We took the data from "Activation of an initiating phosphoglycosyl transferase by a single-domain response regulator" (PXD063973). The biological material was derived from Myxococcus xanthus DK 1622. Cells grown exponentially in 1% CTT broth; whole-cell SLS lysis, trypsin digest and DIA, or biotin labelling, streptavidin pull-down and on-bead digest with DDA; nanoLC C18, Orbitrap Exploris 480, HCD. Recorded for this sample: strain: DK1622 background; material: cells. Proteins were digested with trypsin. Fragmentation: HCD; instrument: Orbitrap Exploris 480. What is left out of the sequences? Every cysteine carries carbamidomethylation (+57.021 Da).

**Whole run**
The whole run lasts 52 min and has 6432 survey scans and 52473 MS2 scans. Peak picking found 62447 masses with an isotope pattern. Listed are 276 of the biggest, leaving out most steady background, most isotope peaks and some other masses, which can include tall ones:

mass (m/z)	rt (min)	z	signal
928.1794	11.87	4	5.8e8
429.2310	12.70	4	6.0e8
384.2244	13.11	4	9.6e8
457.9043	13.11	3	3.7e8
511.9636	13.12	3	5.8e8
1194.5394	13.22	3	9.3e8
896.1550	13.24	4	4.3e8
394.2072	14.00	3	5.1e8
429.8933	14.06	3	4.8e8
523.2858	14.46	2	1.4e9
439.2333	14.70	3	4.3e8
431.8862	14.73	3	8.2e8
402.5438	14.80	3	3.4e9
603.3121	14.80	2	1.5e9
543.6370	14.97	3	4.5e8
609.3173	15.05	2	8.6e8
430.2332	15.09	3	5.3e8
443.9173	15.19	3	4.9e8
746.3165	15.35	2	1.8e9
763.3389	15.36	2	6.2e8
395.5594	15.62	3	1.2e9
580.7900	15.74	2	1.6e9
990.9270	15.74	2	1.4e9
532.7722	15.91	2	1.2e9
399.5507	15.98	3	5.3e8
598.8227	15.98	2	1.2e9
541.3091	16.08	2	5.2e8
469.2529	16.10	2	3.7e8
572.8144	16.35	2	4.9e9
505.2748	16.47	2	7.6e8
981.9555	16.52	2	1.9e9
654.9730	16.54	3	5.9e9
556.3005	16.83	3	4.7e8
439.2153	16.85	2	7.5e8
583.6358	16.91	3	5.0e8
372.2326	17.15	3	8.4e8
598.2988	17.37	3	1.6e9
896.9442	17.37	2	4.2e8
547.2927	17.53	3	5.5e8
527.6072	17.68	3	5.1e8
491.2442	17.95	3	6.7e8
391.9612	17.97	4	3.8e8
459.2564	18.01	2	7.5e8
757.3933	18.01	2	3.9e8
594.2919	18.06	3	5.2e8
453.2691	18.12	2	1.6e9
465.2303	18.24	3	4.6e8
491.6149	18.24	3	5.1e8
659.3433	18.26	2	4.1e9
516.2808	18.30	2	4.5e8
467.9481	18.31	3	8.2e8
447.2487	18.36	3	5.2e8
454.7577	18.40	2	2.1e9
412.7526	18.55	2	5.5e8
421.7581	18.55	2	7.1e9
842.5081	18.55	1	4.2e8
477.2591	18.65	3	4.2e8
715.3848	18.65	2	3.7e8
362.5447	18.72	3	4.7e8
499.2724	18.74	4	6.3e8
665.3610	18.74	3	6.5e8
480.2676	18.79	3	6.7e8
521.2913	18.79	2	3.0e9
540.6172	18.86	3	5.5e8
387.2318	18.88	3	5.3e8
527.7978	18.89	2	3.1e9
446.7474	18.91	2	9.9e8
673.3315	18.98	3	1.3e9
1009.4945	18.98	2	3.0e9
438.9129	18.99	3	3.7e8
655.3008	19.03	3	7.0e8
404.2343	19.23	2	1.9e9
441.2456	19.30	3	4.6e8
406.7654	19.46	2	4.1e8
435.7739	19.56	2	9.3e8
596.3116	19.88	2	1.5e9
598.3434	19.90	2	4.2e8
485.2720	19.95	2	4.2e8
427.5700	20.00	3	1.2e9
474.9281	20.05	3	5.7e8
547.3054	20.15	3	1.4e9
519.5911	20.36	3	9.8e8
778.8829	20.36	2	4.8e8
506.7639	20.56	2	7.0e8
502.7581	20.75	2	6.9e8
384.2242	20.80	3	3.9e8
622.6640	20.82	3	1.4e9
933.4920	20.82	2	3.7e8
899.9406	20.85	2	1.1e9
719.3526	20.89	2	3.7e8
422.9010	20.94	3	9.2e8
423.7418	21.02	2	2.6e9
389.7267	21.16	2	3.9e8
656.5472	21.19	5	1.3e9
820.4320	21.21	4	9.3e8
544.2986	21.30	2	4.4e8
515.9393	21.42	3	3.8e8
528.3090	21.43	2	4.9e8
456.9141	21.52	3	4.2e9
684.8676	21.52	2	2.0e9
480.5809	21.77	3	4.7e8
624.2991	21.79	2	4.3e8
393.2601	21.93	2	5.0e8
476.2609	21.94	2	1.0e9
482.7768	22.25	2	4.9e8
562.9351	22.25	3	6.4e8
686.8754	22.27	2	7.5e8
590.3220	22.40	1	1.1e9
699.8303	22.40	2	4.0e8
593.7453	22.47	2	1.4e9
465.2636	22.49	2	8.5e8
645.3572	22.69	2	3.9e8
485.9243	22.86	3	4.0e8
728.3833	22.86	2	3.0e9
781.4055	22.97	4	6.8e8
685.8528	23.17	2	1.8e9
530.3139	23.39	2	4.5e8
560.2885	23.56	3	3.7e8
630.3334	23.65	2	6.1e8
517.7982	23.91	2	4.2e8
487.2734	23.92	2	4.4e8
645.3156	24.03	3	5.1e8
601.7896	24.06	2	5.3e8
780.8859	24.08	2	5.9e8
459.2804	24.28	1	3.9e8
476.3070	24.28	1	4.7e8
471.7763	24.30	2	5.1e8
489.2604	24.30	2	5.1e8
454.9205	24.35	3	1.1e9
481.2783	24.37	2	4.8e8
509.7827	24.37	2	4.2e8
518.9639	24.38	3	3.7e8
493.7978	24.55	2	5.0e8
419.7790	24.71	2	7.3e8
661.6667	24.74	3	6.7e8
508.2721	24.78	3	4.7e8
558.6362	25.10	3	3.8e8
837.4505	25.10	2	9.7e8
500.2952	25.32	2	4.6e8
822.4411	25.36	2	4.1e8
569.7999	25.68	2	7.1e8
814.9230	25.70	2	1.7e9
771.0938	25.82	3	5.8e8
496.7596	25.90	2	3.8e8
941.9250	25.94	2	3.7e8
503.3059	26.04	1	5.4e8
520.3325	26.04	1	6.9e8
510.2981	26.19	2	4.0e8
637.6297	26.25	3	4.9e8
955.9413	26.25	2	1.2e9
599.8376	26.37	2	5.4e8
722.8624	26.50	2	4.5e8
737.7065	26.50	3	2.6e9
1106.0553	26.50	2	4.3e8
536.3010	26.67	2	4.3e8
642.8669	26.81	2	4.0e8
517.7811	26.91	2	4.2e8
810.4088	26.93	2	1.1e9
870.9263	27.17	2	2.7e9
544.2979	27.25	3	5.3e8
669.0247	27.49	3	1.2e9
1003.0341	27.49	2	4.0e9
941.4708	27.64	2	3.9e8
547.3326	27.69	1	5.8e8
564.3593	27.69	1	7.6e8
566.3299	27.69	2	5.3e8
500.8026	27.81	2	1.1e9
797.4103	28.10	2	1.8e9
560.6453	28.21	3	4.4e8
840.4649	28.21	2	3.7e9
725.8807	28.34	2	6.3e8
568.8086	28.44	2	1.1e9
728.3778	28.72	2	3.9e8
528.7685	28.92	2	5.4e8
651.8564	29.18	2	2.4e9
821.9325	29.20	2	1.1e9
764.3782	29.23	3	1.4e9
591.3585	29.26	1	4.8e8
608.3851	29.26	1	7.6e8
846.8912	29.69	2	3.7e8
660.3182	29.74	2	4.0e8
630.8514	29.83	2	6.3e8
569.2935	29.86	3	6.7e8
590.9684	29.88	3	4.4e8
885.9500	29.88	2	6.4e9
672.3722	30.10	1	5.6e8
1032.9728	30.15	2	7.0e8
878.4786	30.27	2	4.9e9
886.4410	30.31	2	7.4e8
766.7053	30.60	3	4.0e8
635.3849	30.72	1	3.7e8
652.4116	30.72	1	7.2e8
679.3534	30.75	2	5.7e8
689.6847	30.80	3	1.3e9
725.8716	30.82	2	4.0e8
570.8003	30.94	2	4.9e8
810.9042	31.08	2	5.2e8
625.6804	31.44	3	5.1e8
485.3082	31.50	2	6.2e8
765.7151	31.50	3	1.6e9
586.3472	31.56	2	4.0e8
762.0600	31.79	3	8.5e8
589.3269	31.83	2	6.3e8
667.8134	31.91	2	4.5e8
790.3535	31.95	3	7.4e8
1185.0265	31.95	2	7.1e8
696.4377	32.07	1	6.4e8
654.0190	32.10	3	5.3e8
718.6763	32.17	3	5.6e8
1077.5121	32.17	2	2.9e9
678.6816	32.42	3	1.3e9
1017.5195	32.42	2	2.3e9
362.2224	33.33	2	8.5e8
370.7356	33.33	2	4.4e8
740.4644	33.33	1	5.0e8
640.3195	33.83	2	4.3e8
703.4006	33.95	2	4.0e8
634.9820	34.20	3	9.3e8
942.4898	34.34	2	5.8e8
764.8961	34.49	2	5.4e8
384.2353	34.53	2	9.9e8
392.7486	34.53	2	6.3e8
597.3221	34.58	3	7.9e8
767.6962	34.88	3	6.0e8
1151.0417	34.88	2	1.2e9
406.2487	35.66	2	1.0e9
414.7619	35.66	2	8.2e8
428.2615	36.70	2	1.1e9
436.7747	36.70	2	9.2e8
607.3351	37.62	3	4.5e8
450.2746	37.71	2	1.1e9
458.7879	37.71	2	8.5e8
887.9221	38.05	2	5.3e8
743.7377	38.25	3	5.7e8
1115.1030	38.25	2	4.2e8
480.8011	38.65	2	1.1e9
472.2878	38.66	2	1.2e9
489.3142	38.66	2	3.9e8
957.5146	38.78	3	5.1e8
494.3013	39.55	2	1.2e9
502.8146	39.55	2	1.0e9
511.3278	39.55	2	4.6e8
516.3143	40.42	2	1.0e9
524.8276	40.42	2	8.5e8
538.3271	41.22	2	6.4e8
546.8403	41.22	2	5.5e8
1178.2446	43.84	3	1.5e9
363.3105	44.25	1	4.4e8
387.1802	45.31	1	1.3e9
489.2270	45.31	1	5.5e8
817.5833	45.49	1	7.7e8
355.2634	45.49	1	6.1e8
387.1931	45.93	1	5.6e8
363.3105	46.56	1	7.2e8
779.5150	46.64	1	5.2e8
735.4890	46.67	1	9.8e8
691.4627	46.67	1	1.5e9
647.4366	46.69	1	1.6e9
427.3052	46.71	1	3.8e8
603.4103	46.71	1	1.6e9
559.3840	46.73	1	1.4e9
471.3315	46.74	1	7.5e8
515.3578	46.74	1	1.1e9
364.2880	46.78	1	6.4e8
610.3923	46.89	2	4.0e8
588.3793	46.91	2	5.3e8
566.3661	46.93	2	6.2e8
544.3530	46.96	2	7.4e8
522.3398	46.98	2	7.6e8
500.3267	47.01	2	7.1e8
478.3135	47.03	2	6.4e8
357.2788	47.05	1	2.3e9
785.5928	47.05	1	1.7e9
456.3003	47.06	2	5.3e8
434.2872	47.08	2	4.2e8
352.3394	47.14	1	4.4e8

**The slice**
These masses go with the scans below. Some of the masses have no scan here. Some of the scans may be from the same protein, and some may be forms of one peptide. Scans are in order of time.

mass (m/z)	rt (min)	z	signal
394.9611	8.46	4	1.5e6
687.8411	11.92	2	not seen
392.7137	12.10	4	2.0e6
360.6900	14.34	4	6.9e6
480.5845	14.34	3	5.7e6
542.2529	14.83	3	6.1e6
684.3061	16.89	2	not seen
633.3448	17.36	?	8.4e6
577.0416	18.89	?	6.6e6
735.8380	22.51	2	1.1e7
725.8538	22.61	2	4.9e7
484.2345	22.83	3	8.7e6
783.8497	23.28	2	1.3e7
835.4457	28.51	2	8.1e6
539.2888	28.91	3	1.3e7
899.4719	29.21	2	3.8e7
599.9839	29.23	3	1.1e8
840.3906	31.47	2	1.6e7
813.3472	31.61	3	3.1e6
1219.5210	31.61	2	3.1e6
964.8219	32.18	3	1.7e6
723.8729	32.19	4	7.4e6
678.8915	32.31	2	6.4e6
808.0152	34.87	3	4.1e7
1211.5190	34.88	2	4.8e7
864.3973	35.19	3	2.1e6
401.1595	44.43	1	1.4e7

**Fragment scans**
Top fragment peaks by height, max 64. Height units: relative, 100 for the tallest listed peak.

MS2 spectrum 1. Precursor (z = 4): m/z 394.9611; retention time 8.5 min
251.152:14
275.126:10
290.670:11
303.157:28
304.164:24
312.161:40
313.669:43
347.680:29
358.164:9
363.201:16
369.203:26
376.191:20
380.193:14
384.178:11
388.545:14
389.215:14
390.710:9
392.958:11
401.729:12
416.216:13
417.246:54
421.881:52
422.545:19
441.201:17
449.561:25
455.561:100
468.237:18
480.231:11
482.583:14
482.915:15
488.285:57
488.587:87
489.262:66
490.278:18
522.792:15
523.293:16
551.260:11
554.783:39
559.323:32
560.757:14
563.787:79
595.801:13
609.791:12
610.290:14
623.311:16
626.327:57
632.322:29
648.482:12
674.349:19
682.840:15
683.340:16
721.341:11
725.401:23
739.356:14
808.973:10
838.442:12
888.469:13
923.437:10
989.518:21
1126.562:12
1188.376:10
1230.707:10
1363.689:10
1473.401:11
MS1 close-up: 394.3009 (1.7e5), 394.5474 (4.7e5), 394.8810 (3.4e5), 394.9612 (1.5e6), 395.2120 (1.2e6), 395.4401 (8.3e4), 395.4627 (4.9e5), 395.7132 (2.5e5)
Peptide call: LVTHHTYVHENVK (high, 99%)
Peak labels: 489.262 (y4+), 626.327 (y5+), 313.669 (y5++), 725.401 (y6+), 363.201 (y6++), 888.469 (y7+), 989.518 (y8+), 1126.562 (y9+), 563.787 (y9++), 376.191 (y9+++), 632.322 (y10++), 421.881 (y10+++), 682.840 (y11++), 455.561 (y11+++), 488.587 (y12+++), 554.783 (y9-H2O++), 623.311 (y10-H2O++), 390.710 (parent-NH3++++), 275.126 (internal HH), 683.340 (y11++ isotope)

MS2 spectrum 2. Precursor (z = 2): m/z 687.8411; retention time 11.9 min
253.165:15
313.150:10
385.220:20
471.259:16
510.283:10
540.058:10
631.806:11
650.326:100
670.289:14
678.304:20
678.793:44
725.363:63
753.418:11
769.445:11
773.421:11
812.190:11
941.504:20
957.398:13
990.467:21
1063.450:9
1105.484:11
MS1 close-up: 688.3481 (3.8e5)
Peptide call: LRDPQDPYNTR (fairly high, 90%)
Peak labels: 650.326 (y5+), 990.467 (y8+), 1105.484 (y9+), 385.220 (b3+), 725.363 (b6+), 253.165 (b2-NH3+)

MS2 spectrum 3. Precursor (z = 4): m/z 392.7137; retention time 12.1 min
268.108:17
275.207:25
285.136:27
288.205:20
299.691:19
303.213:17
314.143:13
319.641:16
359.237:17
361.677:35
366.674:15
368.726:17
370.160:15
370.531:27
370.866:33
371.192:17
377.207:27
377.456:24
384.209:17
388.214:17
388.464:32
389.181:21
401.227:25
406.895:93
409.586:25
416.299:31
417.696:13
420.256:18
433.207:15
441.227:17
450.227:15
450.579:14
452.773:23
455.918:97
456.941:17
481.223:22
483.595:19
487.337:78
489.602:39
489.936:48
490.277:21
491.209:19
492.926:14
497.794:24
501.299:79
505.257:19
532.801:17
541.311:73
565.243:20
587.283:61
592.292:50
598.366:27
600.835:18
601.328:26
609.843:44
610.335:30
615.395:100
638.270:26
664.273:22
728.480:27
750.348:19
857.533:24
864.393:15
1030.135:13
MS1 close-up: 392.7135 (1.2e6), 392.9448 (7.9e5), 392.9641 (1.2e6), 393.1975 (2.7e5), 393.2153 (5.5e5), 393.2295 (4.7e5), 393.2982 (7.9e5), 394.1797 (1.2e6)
Peptide call: TTFHSHEIQALRK (high, 99%)
Peak labels: 303.213 (y2+), 416.299 (y3+), 487.337 (y4+), 615.395 (y5+), 728.480 (y6+), 497.794 (y8++), 541.311 (y9++), 609.843 (y10++), 406.895 (y10+++), 455.918 (y11+++), 489.602 (y12+++), 598.366 (y5-NH3+), 299.691 (y5-NH3++), 420.256 (y7-H2O++), 532.801 (y9-NH3++), 600.835 (y10-H2O++), 601.328 (y10-NH3++), 388.214 (parent-H2O++++), 285.136 (internal FH), 371.192 (internal EIQ), 489.936 (y12+++ isotope)

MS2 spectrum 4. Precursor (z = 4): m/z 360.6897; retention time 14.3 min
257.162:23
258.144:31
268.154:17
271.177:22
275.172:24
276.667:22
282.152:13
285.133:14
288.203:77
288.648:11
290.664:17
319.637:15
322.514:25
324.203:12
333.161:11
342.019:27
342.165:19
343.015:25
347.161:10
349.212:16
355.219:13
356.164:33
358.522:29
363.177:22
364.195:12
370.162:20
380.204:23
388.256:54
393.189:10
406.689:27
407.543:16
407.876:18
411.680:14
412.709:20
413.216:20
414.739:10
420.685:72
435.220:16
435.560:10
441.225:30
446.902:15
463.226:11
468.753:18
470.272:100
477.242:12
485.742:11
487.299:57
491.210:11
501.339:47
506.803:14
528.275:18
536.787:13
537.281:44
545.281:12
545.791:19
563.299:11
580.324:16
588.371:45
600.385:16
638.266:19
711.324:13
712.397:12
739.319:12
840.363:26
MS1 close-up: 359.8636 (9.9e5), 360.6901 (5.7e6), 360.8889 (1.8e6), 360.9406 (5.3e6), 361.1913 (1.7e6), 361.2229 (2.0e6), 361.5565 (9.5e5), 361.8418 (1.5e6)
Relative to scan 3, this peptide measures about 128.10 Da lighter. Shifted by that mass, divided by the ion's charge: scan 3's y3+ to 288.203 (y2+ here), y5+ to 487.299 (y4+ here), y6+ to 600.385 (y5+ here), y10++ to 545.791 (y9++ here), y10+++ to 364.195 (y9+++ here).
Peptide call: TTFHSHEIQALR (high, 99%)
Peak labels: 288.203 (y2+), 487.299 (y4+), 600.385 (y5+), 545.791 (y9++), 364.195 (y9+++), 413.216 (y10+++), 446.902 (y11+++), 711.324 (b6+), 356.164 (b6++), 840.363 (b7+), 420.685 (b7++), 271.177 (y2-NH3+), 470.272 (y4-NH3+), 712.397 (y6-NH3+), 468.753 (y8-NH3++), 536.787 (y9-H2O++), 537.281 (y9-NH3++), 347.161 (b6-H2O++), 411.680 (b7-H2O++), 285.133 (internal FH)
Likely interfering peptide: KHNLSLLQK, 3+, precursor 360.89. Ions: 275.172 (y2+), 380.204 (b3+), 388.256 (y3+), 501.339 (y4+), 580.324 (b5+), 588.371 (y5+)

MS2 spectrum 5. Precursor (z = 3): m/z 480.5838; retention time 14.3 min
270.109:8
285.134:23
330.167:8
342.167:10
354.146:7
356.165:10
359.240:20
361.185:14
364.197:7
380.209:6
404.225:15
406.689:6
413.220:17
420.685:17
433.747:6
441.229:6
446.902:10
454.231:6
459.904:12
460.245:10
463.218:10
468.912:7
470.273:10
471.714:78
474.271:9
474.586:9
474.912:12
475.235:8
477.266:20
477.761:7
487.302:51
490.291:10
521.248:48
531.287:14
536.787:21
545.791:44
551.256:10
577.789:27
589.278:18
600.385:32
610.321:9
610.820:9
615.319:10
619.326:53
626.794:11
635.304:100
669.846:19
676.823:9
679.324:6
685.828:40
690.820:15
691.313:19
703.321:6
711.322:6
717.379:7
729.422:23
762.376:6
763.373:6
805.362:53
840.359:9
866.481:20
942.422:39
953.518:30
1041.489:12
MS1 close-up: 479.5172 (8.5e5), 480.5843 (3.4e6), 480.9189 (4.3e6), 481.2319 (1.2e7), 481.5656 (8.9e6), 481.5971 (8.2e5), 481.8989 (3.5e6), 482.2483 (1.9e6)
The same neutral mass as scan 4, in a different charge state and at about the same time. Recurring here: scan 4's b7+, b7++, y4+, y5+, y9++, y9+++, y10+++ and y11+++.
Peptide call: TTFHSHEIQALR (high, 99%)
Peak labels: 359.240 (y3+), 487.302 (y4+), 600.385 (y5+), 729.422 (y6+), 866.481 (y7+), 433.747 (y7++), 953.518 (y8+), 477.266 (y8++), 545.791 (y9++), 364.197 (y9+++), 619.326 (y10++), 413.220 (y10+++), 669.846 (y11++), 446.902 (y11+++), 711.322 (b6+), 356.165 (b6++), 840.359 (b7+), 420.685 (b7++), 470.273 (y4-NH3+), 536.787 (y9-H2O++), 610.321 (y10-H2O++), 610.820 (y10-NH3++), 474.586 (parent-H2O+++), 474.912 (parent-NH3+++)
Likely interfering peptide: ATDIVHNCGLGER, 3+, precursor 481.23. Ions: 361.185 (y3+), 474.271 (y4+), 531.287 (y5+), 805.362 (y7+), 942.422 (y8+), 1041.489 (y9+)

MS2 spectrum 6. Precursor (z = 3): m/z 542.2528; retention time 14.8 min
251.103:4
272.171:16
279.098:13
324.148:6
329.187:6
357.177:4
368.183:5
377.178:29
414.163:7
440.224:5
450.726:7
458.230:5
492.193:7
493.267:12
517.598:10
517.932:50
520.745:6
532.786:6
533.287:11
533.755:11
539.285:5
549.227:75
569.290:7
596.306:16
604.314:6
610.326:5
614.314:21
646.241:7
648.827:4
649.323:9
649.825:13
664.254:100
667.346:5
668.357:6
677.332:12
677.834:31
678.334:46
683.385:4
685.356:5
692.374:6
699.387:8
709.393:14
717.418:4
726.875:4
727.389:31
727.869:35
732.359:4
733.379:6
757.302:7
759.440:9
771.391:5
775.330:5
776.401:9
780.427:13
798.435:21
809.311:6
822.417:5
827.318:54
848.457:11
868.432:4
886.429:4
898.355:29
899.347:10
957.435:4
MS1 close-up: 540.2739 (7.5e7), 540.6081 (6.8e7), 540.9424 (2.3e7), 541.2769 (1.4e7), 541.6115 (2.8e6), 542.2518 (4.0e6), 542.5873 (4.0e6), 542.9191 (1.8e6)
Peptide call: EKAEVGIAYDGDSDR (high, 99%)
Peak labels: 377.178 (y3+), 549.227 (y5+), 664.254 (y6+), 827.318 (y7+), 414.163 (y7++), 898.355 (y8+), 458.230 (b4+), 614.314 (b6+), 798.435 (b8+), 646.241 (y6-H2O+), 809.311 (y7-H2O+), 539.285 (b5-H2O+), 596.306 (b6-H2O+), 709.393 (b7-H2O+), 780.427 (b8-H2O+), 251.103 (internal YD-CO), 279.098 (internal YD), 357.177 (internal AEVG)

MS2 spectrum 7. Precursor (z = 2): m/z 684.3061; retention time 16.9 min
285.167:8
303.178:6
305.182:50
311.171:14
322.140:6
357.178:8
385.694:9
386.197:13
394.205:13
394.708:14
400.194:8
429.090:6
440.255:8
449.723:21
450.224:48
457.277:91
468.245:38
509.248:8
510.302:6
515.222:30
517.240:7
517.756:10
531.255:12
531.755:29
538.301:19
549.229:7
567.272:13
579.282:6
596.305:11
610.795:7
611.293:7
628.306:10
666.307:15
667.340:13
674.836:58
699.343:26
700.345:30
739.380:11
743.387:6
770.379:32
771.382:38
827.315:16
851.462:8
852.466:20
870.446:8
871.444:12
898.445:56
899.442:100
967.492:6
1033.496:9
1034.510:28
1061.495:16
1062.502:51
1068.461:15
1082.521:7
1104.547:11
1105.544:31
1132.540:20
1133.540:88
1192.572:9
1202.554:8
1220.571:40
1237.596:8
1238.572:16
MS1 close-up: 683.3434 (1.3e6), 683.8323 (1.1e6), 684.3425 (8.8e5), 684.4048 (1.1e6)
Compared with scan 6, this peptide measures about 257.14 Da lighter. Shared peaks include scan 6's y5+ and y7+. Moved by the same mass: that scan's b6+ to 357.178 (b4+ here).
Peptide call: AEVGIAYDGDSDR (fairly high, 90%)
Peak labels: 549.229 (y5+), 827.315 (y7+), 1068.461 (y10+), 357.178 (b4+)

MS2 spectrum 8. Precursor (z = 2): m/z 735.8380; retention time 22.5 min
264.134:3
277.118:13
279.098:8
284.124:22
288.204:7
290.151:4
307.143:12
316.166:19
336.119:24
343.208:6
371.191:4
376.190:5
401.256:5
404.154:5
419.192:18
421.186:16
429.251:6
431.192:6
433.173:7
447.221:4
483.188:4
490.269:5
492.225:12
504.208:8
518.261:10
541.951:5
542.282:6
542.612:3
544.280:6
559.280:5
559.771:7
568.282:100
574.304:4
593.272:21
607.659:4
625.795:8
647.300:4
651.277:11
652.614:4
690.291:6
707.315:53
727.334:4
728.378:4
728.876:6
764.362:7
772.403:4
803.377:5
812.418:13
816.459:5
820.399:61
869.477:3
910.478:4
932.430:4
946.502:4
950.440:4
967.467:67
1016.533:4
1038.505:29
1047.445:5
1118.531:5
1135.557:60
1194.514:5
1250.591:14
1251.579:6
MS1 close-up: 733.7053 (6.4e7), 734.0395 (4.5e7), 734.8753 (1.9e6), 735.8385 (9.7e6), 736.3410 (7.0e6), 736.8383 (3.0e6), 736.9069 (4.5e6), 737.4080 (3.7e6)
Peptide call: GYDPAFLNTANCK (high, 99%)
Peak labels: 307.143 (y2+), 421.186 (y3+), 492.225 (y4+), 593.272 (y5+), 707.315 (y6+), 820.399 (y7+), 967.467 (y8+), 1038.505 (y9+), 1135.557 (y10+), 568.282 (y10++), 1250.591 (y11+), 625.795 (y11++), 336.119 (b3+), 433.173 (b4+), 504.208 (b5+), 651.277 (b6+), 764.362 (b7+), 690.291 (y6-NH3+), 803.377 (y7-NH3+), 950.440 (y8-NH3+), 1118.531 (y10-NH3+), 559.280 (y10-H2O++), 559.771 (y10-NH3++), 279.098 (internal YD), 284.124 (internal DPA), 316.166 (internal PAF), 429.251 (internal PAFL), 431.192 (internal DPAF)

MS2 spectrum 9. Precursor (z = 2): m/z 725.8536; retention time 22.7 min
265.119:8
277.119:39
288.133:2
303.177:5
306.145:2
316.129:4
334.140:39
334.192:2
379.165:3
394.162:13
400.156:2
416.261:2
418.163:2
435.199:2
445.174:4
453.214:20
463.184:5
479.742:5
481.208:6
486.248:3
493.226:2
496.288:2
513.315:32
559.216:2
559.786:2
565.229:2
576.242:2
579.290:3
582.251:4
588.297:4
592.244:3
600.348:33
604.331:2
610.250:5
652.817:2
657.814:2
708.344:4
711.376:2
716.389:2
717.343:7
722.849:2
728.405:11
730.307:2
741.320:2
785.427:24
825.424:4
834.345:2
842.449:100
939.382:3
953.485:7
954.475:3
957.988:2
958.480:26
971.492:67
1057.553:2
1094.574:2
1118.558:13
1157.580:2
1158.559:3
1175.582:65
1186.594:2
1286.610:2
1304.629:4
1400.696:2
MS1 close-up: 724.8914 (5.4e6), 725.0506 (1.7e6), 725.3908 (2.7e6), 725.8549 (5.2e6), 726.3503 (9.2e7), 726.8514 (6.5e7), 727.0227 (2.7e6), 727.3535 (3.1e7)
Peptide call: TYEVPIENGCIR (fairly high, 90%)
Peak labels: 958.480 (y8+), 479.742 (y8++), 1057.553 (y9+), 1186.594 (y10+), 265.119 (b2+), 394.162 (b3+), 493.226 (b4+), 717.343 (parent-NH3++)

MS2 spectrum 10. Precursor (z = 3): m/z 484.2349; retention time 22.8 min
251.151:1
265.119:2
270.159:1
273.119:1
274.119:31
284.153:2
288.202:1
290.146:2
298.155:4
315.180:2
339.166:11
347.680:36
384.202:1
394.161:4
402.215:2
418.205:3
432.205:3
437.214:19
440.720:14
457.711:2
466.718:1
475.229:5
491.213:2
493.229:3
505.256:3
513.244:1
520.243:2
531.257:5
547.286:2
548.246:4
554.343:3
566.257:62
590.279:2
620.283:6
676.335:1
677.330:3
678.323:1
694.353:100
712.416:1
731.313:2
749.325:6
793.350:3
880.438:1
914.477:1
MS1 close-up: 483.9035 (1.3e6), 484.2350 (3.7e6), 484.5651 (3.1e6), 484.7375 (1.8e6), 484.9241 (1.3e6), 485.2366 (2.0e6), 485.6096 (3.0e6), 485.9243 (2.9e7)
The same neutral mass as scan 9, at another charge and at about the same time. Shared peaks include that scan's b2+, b3+ and b4+.
Peptide call: TYEVPIENGCIR (fairly high, 90%)
Peak labels: 288.202 (y2+), 505.256 (y4+), 265.119 (b2+), 394.161 (b3+), 493.229 (b4+), 590.279 (b5+), 731.313 (y6-NH3+)

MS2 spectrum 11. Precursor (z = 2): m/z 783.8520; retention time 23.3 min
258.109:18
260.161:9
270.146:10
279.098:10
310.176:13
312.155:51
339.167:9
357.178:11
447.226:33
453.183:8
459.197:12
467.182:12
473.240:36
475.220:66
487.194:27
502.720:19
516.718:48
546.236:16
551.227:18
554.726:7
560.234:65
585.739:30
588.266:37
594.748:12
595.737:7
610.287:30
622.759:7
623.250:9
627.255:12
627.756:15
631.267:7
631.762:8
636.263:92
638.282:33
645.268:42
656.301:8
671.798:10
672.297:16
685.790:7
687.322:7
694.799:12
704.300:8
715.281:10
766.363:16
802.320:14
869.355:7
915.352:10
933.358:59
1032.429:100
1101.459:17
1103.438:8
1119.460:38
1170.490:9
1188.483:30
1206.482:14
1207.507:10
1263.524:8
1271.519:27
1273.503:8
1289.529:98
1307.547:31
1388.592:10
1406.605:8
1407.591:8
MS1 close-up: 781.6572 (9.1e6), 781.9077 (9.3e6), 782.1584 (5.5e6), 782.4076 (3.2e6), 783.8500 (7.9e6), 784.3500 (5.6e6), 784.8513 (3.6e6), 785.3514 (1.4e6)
Peptide call: YDAHPMSMVSSTVAA (high, 99%)
Peak labels: 260.161 (y3+), 279.098 (b2+), 487.194 (b4+), 715.281 (b6+), 802.320 (b7+), 933.358 (b8+), 467.182 (b8++), 1032.429 (b9+), 516.718 (b9++), 1119.460 (b10+), 560.234 (b10++), 1206.482 (b11+), 1307.547 (b12+), 1406.605 (b13+), 915.352 (b8-H2O+), 1101.459 (b10-H2O+), 551.227 (b10-H2O++), 1188.483 (b11-H2O+), 594.748 (b11-H2O++), 1289.529 (b12-H2O+), 645.268 (b12-H2O++), 1388.592 (b13-H2O+), 694.799 (b13-H2O++), 459.197 (a4+)

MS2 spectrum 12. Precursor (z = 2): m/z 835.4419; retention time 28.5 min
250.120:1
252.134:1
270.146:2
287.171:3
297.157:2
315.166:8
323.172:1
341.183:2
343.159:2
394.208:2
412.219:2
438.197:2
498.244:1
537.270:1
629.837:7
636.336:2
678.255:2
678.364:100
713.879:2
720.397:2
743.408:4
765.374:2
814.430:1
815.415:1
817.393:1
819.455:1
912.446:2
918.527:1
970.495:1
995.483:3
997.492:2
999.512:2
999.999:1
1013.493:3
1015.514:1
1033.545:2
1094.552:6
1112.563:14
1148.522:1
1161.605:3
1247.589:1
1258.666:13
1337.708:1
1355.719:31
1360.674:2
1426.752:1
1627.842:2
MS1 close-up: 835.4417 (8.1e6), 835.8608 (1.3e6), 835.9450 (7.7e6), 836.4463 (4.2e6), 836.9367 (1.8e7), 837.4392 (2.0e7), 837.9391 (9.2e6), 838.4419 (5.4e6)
Peptide call: TAAAPPGADVVEFTVPK (high, 99%)
Peak labels: 720.397 (y6+), 819.455 (y7+), 918.527 (y8+), 1033.545 (y9+), 1161.605 (y11+), 1258.666 (y12+), 629.837 (y12++), 1355.719 (y13+), 678.364 (y13++), 1426.752 (y14+), 713.879 (y14++), 315.166 (b4+), 412.219 (b5+), 1337.708 (y13-H2O+), 297.157 (b4-H2O+), 394.208 (b5-H2O+), 287.171 (a4+), 252.134 (internal PPG), 323.172 (internal APPG), 343.159 (internal GADV), 438.197 (internal PPGAD), 537.270 (internal PPGADV)

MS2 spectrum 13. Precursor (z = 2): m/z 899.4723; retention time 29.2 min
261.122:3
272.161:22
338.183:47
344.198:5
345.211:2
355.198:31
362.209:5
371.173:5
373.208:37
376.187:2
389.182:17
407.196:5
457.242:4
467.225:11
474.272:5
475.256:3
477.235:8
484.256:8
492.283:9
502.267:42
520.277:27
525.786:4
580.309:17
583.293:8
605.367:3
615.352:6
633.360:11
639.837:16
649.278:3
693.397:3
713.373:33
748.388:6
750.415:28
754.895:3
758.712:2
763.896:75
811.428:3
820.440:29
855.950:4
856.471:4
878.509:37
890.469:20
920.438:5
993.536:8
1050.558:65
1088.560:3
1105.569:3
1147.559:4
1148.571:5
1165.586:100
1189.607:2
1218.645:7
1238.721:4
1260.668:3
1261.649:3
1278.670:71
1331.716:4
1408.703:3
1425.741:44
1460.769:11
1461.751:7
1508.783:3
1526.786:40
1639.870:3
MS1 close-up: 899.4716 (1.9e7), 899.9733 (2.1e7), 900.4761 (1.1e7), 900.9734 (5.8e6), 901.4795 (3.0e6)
Peptide call: SAITFIDGDKGILEYR (high, 99%)
Peak labels: 338.183 (y2+), 467.225 (y3+), 580.309 (y4+), 693.397 (y5+), 750.415 (y6+), 878.509 (y7+), 993.536 (y8+), 1050.558 (y9+), 525.786 (y9++), 1165.586 (y10+), 583.293 (y10++), 1278.670 (y11+), 639.837 (y11++), 1425.741 (y12+), 713.373 (y12++), 1526.786 (y13+), 763.896 (y13++), 1639.870 (y14+), 820.440 (y14++), 855.950 (y15++), 272.161 (b3+), 373.208 (b4+), 520.277 (b5+), 633.360 (b6+), 748.388 (b7+), 920.438 (b9+), 1218.645 (b12+), 1331.716 (b13+), 1460.769 (b14+), 1260.668 (y11-H2O+), 1261.649 (y11-NH3+), 1408.703 (y12-NH3+), 1508.783 (y13-H2O+), 754.895 (y13-H2O++), 811.428 (y14-H2O++), 355.198 (b4-H2O+), 502.267 (b5-H2O+), 615.352 (b6-H2O+), 345.211 (a4+), 492.283 (a5+), 605.367 (a6+), 890.469 (parent-H2O++), 344.198 (internal ITF-H2O), 362.209 (internal ITF), 376.187 (internal FID), 477.235 (internal TFID)

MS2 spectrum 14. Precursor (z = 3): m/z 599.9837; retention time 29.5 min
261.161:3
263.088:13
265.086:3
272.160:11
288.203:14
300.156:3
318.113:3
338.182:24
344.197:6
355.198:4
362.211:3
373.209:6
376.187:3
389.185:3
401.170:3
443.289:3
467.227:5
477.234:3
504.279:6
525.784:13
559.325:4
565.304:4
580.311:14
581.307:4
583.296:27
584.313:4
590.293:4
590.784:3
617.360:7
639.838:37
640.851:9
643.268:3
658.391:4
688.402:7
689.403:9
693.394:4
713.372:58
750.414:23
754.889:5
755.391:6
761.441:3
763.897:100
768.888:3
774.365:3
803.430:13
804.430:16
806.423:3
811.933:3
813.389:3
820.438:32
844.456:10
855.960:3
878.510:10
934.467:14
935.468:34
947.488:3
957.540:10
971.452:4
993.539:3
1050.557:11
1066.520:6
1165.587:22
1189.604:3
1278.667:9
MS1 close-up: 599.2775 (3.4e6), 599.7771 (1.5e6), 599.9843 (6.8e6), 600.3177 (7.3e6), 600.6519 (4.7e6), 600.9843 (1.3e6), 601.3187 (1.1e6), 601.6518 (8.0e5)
The same neutral mass as scan 13, at another charge and at about the same time. The peaks in common include scan 13's y10+, y10++, y11+, y11++, y12++, y13++, y14++ and y15++.
Peptide call: SAITFIDGDKGILEYR (high, 99%)
Peak labels: 338.182 (y2+), 467.227 (y3+), 580.311 (y4+), 693.394 (y5+), 750.414 (y6+), 878.510 (y7+), 993.539 (y8+), 1050.557 (y9+), 525.784 (y9++), 1165.587 (y10+), 583.296 (y10++), 1278.667 (y11+), 639.838 (y11++), 713.372 (y12++), 763.897 (y13++), 820.438 (y14++), 855.960 (y15++), 272.160 (b3+), 373.209 (b4+), 754.889 (y13-H2O++), 755.391 (y13-NH3++), 811.933 (y14-NH3++), 355.198 (b4-H2O+), 261.161 (internal FI), 376.187 (internal FID), 401.170 (internal IDGD), 477.234 (internal TFID)
Likely interfering peptide: MMMDALTDLR, 2+, precursor 598.78. Ions: 263.088 (b2+), 288.203 (y2+), 504.279 (y4+), 617.360 (y5+), 688.402 (y6+), 803.430 (y7+), 934.467 (y8+)

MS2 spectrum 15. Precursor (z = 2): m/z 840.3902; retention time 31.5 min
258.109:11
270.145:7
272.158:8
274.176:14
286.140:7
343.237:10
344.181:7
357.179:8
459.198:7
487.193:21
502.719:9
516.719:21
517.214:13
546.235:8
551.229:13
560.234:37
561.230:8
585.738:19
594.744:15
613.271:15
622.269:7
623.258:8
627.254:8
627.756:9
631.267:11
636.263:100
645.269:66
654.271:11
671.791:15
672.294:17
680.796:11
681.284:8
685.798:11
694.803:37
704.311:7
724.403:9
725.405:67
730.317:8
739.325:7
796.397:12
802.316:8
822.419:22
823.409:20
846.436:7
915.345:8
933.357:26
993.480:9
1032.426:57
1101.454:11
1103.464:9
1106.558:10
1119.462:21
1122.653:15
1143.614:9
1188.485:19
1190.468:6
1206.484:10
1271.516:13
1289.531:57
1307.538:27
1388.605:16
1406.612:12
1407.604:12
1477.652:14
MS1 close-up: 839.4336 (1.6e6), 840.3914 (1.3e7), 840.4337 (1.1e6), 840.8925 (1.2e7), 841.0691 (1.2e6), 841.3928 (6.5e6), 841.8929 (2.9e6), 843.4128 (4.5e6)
Against scan 11, this peptide measures about 113.08 Da heavier. Shared peaks include scan 11's b8+, b9+, b9++, b10+, b10++, b11+, b12+ and b13+.
Peptide call: YDAHPMSMVSSTVAAL (high, 99%)
Peak labels: 274.176 (y3+), 487.193 (b4+), 802.316 (b7+), 933.357 (b8+), 1032.426 (b9+), 516.719 (b9++), 1119.462 (b10+), 560.234 (b10++), 1206.484 (b11+), 1307.538 (b12+), 654.271 (b12++), 1406.612 (b13+), 1477.652 (b14+), 739.325 (b14++), 915.345 (b8-H2O+), 1101.454 (b10-H2O+), 551.229 (b10-H2O++), 1188.485 (b11-H2O+), 594.744 (b11-H2O++), 1289.531 (b12-H2O+), 645.269 (b12-H2O++), 1388.605 (b13-H2O+), 694.803 (b13-H2O++), 730.317 (b14-H2O++), 459.198 (a4+), 272.158 (internal TVA), 1407.604 (b13+ isotope)

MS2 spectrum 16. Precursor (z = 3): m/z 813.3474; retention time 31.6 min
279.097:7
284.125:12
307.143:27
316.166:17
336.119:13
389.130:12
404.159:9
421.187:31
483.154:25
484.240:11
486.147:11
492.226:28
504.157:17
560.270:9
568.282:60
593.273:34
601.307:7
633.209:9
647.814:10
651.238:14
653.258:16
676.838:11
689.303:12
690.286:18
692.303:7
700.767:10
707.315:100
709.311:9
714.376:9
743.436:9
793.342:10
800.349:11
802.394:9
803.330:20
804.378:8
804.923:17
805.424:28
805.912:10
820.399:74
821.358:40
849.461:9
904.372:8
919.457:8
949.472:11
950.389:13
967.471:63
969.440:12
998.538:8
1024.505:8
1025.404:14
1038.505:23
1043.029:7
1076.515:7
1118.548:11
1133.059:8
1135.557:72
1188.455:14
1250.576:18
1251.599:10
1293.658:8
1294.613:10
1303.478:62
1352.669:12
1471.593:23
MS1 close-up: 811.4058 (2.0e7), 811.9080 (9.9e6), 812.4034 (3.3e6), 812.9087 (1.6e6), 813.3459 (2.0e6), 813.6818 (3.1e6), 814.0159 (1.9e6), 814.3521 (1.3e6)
Against scan 8, this peptide measures about 967.36 Da heavier. Shared peaks include that scan's y5+, y6+, y7+, y8+, y9+, y10+, y10++ and y11+. Shifted by that mass: that scan's b3+ to 1303.478 (b12+ here).
Peptide call: TGDDDFGLM(ox)GYDPAFLNTANCK (high, 99%)
Peak labels: 307.143 (y2+), 421.187 (y3+), 492.226 (y4+), 593.273 (y5+), 707.315 (y6+), 820.399 (y7+), 967.471 (y8+), 484.240 (y8++), 1038.505 (y9+), 1135.557 (y10+), 568.282 (y10++), 1250.576 (y11+), 389.130 (b4+), 504.157 (b5+), 1025.404 (b10+), 1188.455 (b11+), 1303.478 (b12+), 404.159 (y3-NH3+), 689.303 (y6-H2O+), 690.286 (y6-NH3+), 802.394 (y7-H2O+), 800.349 (y14-H2O++), 486.147 (b5-H2O+), 633.209 (b6-H2O+), 803.330 (b8-H2O+), 904.372 (b9-CH4SO+), 279.097 (internal YD), 284.125 (internal DPA), 316.166 (internal PAF), 336.119 (internal GYD), 483.154 (internal M(ox)GYD)

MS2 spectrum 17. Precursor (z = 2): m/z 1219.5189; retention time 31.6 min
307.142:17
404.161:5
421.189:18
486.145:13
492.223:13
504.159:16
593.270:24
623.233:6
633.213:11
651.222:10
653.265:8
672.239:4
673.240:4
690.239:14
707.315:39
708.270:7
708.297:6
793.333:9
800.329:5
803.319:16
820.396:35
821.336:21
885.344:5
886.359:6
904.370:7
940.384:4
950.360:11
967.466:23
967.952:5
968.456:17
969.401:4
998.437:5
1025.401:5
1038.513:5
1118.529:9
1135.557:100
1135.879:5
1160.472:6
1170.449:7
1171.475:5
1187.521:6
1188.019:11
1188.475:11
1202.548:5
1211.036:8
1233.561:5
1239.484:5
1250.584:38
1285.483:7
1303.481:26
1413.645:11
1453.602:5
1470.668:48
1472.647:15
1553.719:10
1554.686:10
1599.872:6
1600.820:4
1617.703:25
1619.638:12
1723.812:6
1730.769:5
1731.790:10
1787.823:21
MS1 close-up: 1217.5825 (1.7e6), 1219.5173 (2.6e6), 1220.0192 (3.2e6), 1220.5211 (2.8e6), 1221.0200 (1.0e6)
Same neutral mass as scan 16, in a different charge state and at about the same time. The peaks in common include scan 16's y4+, y5+, y6+, y7+, y8+, y9+, y10+ and y11+.
Peptide call: TGDDDFGLM(ox)GYDPAFLNTANCK (high, 99%)
Peak labels: 307.142 (y2+), 421.189 (y3+), 492.223 (y4+), 593.270 (y5+), 707.315 (y6+), 820.396 (y7+), 967.466 (y8+), 1038.513 (y9+), 1135.557 (y10+), 1250.584 (y11+), 1413.645 (y12+), 1470.668 (y13+), 1617.703 (y14+), 1730.769 (y15+), 1787.823 (y16+), 967.952 (y17++), 504.159 (b5+), 651.222 (b6+), 821.336 (b8+), 1025.401 (b10+), 1303.481 (b12+), 404.161 (y3-NH3+), 1118.529 (y10-NH3+), 1233.561 (y11-NH3+), 1723.812 (y16-CH4SO+), 1160.472 (y21-NH3++), 486.145 (b5-H2O+), 633.213 (b6-H2O+), 690.239 (b7-H2O+), 803.319 (b8-H2O+), 904.370 (b9-CH4SO+), 950.360 (b9-H2O+), 1170.449 (b11-H2O+), 1239.484 (b12-CH4SO+), 1285.483 (b12-H2O+), 623.233 (a6+), 793.333 (a8+), 1187.521 (parent-CH4SO++), 1188.019 (parent-CH4SO++ isotope)

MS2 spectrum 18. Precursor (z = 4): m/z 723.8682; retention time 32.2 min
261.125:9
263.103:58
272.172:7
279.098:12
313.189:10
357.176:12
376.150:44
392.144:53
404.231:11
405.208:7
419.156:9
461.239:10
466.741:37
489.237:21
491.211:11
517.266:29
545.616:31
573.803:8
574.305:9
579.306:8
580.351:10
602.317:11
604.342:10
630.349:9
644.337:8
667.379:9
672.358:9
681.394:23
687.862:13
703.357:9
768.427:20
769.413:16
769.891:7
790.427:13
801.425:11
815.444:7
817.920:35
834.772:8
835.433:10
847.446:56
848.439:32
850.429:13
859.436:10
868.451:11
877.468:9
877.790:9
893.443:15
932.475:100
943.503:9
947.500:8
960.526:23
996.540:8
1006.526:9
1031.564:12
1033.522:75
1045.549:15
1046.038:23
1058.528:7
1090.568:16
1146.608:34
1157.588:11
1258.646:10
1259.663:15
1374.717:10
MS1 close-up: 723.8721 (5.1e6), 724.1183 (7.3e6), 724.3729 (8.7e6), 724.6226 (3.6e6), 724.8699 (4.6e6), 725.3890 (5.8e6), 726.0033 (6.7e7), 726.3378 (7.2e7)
Peptide call: DFEVSPKPGTVTPYDIITPYNHFVR (high, 99%)
Peak labels: 672.358 (y5+), 835.433 (y6+), 932.475 (y7+), 466.741 (y7++), 1033.522 (y8+), 517.266 (y8++), 1146.608 (y9+), 573.803 (y9++), 630.349 (y10++), 1374.717 (y11+), 687.862 (y11++), 817.920 (y13++), 545.616 (y13+++), 868.451 (y14++), 1045.549 (y18++), 801.425 (y21+++), 877.468 (y23+++), 263.103 (b2+), 392.144 (b3+), 491.211 (b4+), 1058.528 (b10+), 1157.588 (b11+), 1258.646 (b12+), 404.231 (y3-NH3+), 859.436 (y14-H2O++), 261.125 (internal PY), 279.098 (internal YD), 313.189 (internal SPK), 376.150 (internal PYD), 461.239 (internal VTPY), 489.237 (internal PYDI), 602.317 (internal PYDII), 574.305 (y9++ isotope)
Likely interfering peptide: NEIFQMAVLEPR, 2+, precursor 723.88. Ions: 272.172 (y2+), 357.176 (b3+), 815.444 (y7+), 943.503 (y8+), 1090.568 (y9+)

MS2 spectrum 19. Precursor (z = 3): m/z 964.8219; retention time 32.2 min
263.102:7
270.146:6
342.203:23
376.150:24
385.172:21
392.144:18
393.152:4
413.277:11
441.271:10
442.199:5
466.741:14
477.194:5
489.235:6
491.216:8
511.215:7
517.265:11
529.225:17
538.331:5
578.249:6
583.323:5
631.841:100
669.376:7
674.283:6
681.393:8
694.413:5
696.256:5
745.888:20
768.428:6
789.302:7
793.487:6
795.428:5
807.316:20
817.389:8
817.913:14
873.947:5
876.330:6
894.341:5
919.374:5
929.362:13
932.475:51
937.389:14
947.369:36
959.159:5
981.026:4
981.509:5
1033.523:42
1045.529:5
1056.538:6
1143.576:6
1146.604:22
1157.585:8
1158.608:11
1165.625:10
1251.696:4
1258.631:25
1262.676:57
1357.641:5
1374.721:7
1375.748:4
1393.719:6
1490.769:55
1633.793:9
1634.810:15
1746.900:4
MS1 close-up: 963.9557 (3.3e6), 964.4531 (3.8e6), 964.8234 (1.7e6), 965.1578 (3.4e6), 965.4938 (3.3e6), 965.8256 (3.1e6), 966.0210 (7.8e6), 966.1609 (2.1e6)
The same neutral mass as scan 18, at another charge and at about the same time. Shared peaks include that scan's y7+, y7++, y8+, y8++, y9+, y11+, y13++ and y18++.
Peptide call: DFEVSPKPGTVTPYDIITPYNHFVR (high, 99%)
Peak labels: 932.475 (y7+), 466.741 (y7++), 1033.523 (y8+), 517.265 (y8++), 1146.604 (y9+), 1374.721 (y11+), 1634.810 (y13+), 817.913 (y13++), 1045.529 (y18++), 263.102 (b2+), 392.144 (b3+), 491.216 (b4+), 578.249 (b5+), 1157.585 (b11+), 1258.631 (b12+), 1633.793 (b15+), 817.389 (b15++), 873.947 (b16++), 959.159 (parent-NH3+++), 342.203 (internal DII), 376.150 (internal PYD), 489.235 (internal PYDI)

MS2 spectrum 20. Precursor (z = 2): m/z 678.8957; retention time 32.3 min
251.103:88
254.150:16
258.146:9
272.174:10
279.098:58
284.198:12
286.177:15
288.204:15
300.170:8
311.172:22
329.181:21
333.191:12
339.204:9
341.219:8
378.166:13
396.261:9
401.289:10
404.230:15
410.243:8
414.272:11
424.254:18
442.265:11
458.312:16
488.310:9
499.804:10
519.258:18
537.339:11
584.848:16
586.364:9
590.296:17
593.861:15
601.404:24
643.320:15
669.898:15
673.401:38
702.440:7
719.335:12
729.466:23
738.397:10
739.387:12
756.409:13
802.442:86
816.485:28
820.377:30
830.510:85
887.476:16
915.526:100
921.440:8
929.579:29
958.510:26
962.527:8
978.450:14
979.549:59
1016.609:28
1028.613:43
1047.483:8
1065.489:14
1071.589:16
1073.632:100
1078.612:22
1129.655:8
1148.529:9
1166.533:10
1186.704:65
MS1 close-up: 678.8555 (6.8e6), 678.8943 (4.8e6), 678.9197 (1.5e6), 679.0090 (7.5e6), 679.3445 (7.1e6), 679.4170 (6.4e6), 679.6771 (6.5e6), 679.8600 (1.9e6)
Peptide call: GLGTLLESQGLIR (high, 99%)
Peak labels: 288.204 (y2+), 401.289 (y3+), 458.312 (y4+), 586.364 (y5+), 673.401 (y6+), 802.442 (y7+), 915.526 (y8+), 1028.613 (y9+), 1129.655 (y10+), 329.181 (b4+), 442.265 (b5+), 584.848 (y11-H2O++), 311.172 (b4-H2O+), 424.254 (b5-H2O+), 537.339 (b6-H2O+), 414.272 (a5+), 669.898 (parent-H2O++)
Likely interfering peptide: AVLGSVTQSLLLR, 2+, precursor 678.91. Ions: 284.198 (b3+), 341.219 (b4+), 601.404 (y5+), 729.466 (y6+), 830.510 (y7+), 929.579 (y8+), 1016.609 (y9+), 1073.632 (y10+)

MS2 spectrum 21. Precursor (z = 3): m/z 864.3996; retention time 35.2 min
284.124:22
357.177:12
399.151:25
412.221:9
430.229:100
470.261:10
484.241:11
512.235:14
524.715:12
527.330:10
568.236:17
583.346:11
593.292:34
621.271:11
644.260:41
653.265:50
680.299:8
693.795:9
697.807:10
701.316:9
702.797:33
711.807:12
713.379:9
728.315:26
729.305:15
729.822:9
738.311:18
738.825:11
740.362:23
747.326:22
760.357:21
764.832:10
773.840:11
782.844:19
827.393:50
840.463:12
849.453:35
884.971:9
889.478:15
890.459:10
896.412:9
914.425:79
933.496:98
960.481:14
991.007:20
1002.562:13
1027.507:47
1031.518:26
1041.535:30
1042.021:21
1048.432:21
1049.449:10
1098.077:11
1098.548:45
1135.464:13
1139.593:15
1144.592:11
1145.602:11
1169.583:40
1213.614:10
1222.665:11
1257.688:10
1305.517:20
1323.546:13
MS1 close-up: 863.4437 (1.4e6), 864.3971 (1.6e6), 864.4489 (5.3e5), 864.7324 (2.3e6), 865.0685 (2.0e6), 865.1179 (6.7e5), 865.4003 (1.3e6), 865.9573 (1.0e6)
Peptide call: YDAHPMSM(ox)VSSTVAALSSFYPDAK (low, 50%); or YDAHPM(ox)SMVSSTVAALSSFYPDAK (low, 40%)
The doubt is over which residue is modified.
Peak labels for the first candidate: 430.229 (y4+), 593.292 (y5+), 740.362 (y6+), 827.393 (y7+), 914.425 (y8+), 1027.507 (y9+), 1098.548 (y10+), 1169.583 (y11+), 1048.432 (b9+), 524.715 (b9++), 1135.464 (b10+), 568.236 (b10++), 1323.546 (b12+), 711.807 (b13++), 747.326 (b14++), 782.844 (b15++), 412.221 (y4-H2O+), 896.412 (y8-H2O+), 1305.517 (b12-H2O+), 653.265 (b12-H2O++), 702.797 (b13-H2O++), 738.311 (b14-H2O++), 773.840 (b15-H2O++), 284.124 (internal PDA)

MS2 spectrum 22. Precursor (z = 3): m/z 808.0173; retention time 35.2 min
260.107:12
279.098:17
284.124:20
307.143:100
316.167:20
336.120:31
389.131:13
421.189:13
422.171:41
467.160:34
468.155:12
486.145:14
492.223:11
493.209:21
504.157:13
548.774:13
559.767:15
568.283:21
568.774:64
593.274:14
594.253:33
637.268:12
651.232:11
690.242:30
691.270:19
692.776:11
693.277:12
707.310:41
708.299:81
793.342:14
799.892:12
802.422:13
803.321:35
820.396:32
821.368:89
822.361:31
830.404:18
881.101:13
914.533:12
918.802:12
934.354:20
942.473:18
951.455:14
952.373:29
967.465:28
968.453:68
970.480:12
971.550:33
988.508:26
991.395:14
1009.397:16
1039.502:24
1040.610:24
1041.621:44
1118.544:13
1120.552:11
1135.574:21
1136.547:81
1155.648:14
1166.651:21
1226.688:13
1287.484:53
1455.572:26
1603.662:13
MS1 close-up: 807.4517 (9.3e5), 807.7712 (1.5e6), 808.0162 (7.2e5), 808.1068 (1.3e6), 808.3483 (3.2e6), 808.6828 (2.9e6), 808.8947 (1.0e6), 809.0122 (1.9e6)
Against scan 16, the neutral mass is about 15.99 Da lighter. Shared peaks include that scan's y3+, y4+, y5+, y6+, y7+, y8+, y10+ and y10++. Shifted by that mass: scan 16's b10+ to 1009.397, b12+ to 1287.484.
Peptide call: TGDDDFGLMGYDPAFLNTANCK (high, 99%)
Peak labels: 307.143 (y2+), 421.189 (y3+), 492.223 (y4+), 593.274 (y5+), 707.310 (y6+), 820.396 (y7+), 967.465 (y8+), 1135.574 (y10+), 568.283 (y10++), 389.131 (b4+), 504.157 (b5+), 651.232 (b6+), 952.373 (b9+), 1009.397 (b10+), 1287.484 (b12+), 1455.572 (b14+), 1118.544 (y10-NH3+), 559.767 (y10-NH3++), 486.145 (b5-H2O+), 690.242 (b7-H2O+), 803.321 (b8-H2O+), 934.354 (b9-H2O+), 991.395 (b10-H2O+), 284.124 (internal DPA), 316.167 (internal PAF), 336.120 (internal GYD), 467.160 (internal MGYD)

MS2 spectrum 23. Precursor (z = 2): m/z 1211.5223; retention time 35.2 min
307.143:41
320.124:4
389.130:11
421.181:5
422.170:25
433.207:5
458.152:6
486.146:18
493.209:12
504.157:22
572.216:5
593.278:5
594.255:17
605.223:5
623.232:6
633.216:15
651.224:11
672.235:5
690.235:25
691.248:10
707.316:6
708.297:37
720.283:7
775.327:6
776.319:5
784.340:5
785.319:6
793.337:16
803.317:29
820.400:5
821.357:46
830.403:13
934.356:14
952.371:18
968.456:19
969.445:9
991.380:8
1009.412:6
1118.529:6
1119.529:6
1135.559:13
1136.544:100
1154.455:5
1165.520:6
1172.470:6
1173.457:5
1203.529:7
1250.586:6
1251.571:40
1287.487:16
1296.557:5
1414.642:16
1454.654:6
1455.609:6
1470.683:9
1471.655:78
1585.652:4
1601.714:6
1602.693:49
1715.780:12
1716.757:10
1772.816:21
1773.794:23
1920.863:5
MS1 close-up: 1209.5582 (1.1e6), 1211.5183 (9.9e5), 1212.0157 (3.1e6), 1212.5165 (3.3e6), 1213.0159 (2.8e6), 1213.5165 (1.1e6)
The same neutral mass as scan 22, in a different charge state and at about the same time. Shared peaks include scan 22's b10+, b12+, y2+, y3+, y5+, y6+, y7+ and y10+.
Peptide call: TGDDDFGLMGYDPAFLNTANCK (high, 99%)
Peak labels: 307.143 (y2+), 421.181 (y3+), 593.278 (y5+), 707.316 (y6+), 820.400 (y7+), 1135.559 (y10+), 1250.586 (y11+), 1470.683 (y13+), 1601.714 (y14+), 389.130 (b4+), 504.157 (b5+), 651.224 (b6+), 952.371 (b9+), 1009.412 (b10+), 1172.470 (b11+), 1287.487 (b12+), 1118.529 (y10-NH3+), 486.146 (b5-H2O+), 633.216 (b6-H2O+), 690.235 (b7-H2O+), 803.317 (b8-H2O+), 934.356 (b9-H2O+), 991.380 (b10-H2O+), 1154.455 (b11-H2O+), 623.232 (a6+), 320.124 (internal DFG), 433.207 (internal DFGL), 1119.529 (y10-NH3+ isotope)

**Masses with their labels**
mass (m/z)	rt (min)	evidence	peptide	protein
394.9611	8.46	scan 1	LVTHHTYVHENVK	gltA
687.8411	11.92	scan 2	LRDPQDPYNTR	agmT
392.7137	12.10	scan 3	TTFHSHEIQALRK	algC
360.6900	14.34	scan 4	TTFHSHEIQALR	algC
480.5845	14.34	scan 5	TTFHSHEIQALR	algC
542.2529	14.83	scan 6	EKAEVGIAYDGDSDR	algC
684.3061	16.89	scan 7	AEVGIAYDGDSDR	algC
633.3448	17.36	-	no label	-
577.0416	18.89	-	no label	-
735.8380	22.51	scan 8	GYDPAFLNTANCK	gltA
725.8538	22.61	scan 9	TYEVPIENGCIR	gltA
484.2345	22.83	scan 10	TYEVPIENGCIR	gltA
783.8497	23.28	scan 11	YDAHPMSMVSSTVAA	gltA
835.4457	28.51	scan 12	TAAAPPGADVVEFTVPK	agmT
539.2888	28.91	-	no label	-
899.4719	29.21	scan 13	SAITFIDGDKGILEYR	gltA
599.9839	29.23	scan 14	SAITFIDGDKGILEYR	gltA
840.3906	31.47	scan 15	YDAHPMSMVSSTVAAL	gltA
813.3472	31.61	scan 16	TGDDDFGLM(ox)GYDPAFLNTANCK	gltA
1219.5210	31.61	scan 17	TGDDDFGLM(ox)GYDPAFLNTANCK	gltA
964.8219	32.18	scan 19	DFEVSPKPGTVTPYDIITPYNHFVR	algC
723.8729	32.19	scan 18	DFEVSPKPGTVTPYDIITPYNHFVR	algC
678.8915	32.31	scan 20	GLGTLLESQGLIR	agmT
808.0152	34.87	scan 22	TGDDDFGLMGYDPAFLNTANCK	gltA
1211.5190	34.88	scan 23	TGDDDFGLMGYDPAFLNTANCK	gltA
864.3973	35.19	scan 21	YDAHPMSM(ox)VSSTVAALSSFYPDAK (site uncertain)	gltA
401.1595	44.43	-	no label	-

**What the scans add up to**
- Scans 1, 8, 9, 10, 11, 13, 14, 15, 16, 17, 21, 22 and 23: 8 peptides of Citrate synthase (gltA, Q1D6L0). These scans cover residues 16-27, 36-73, 110-122 and 130-153 of its 433 residues.
- Scans 2, 12 and 20: 3 peptides of Endolytic murein transglycosylase (agmT, Q1CXZ8). These scans cover residues 32-48, 54-66 and 270-280 of its 339 residues.
- Scans 3, 4, 5, 6, 7, 18 and 19: 5 peptides of Phosphomannomutase/phosphoglucomutase (algC, Q1CYA1). These scans cover residues 116-128, 134-158 and 228-242 of its 456 residues.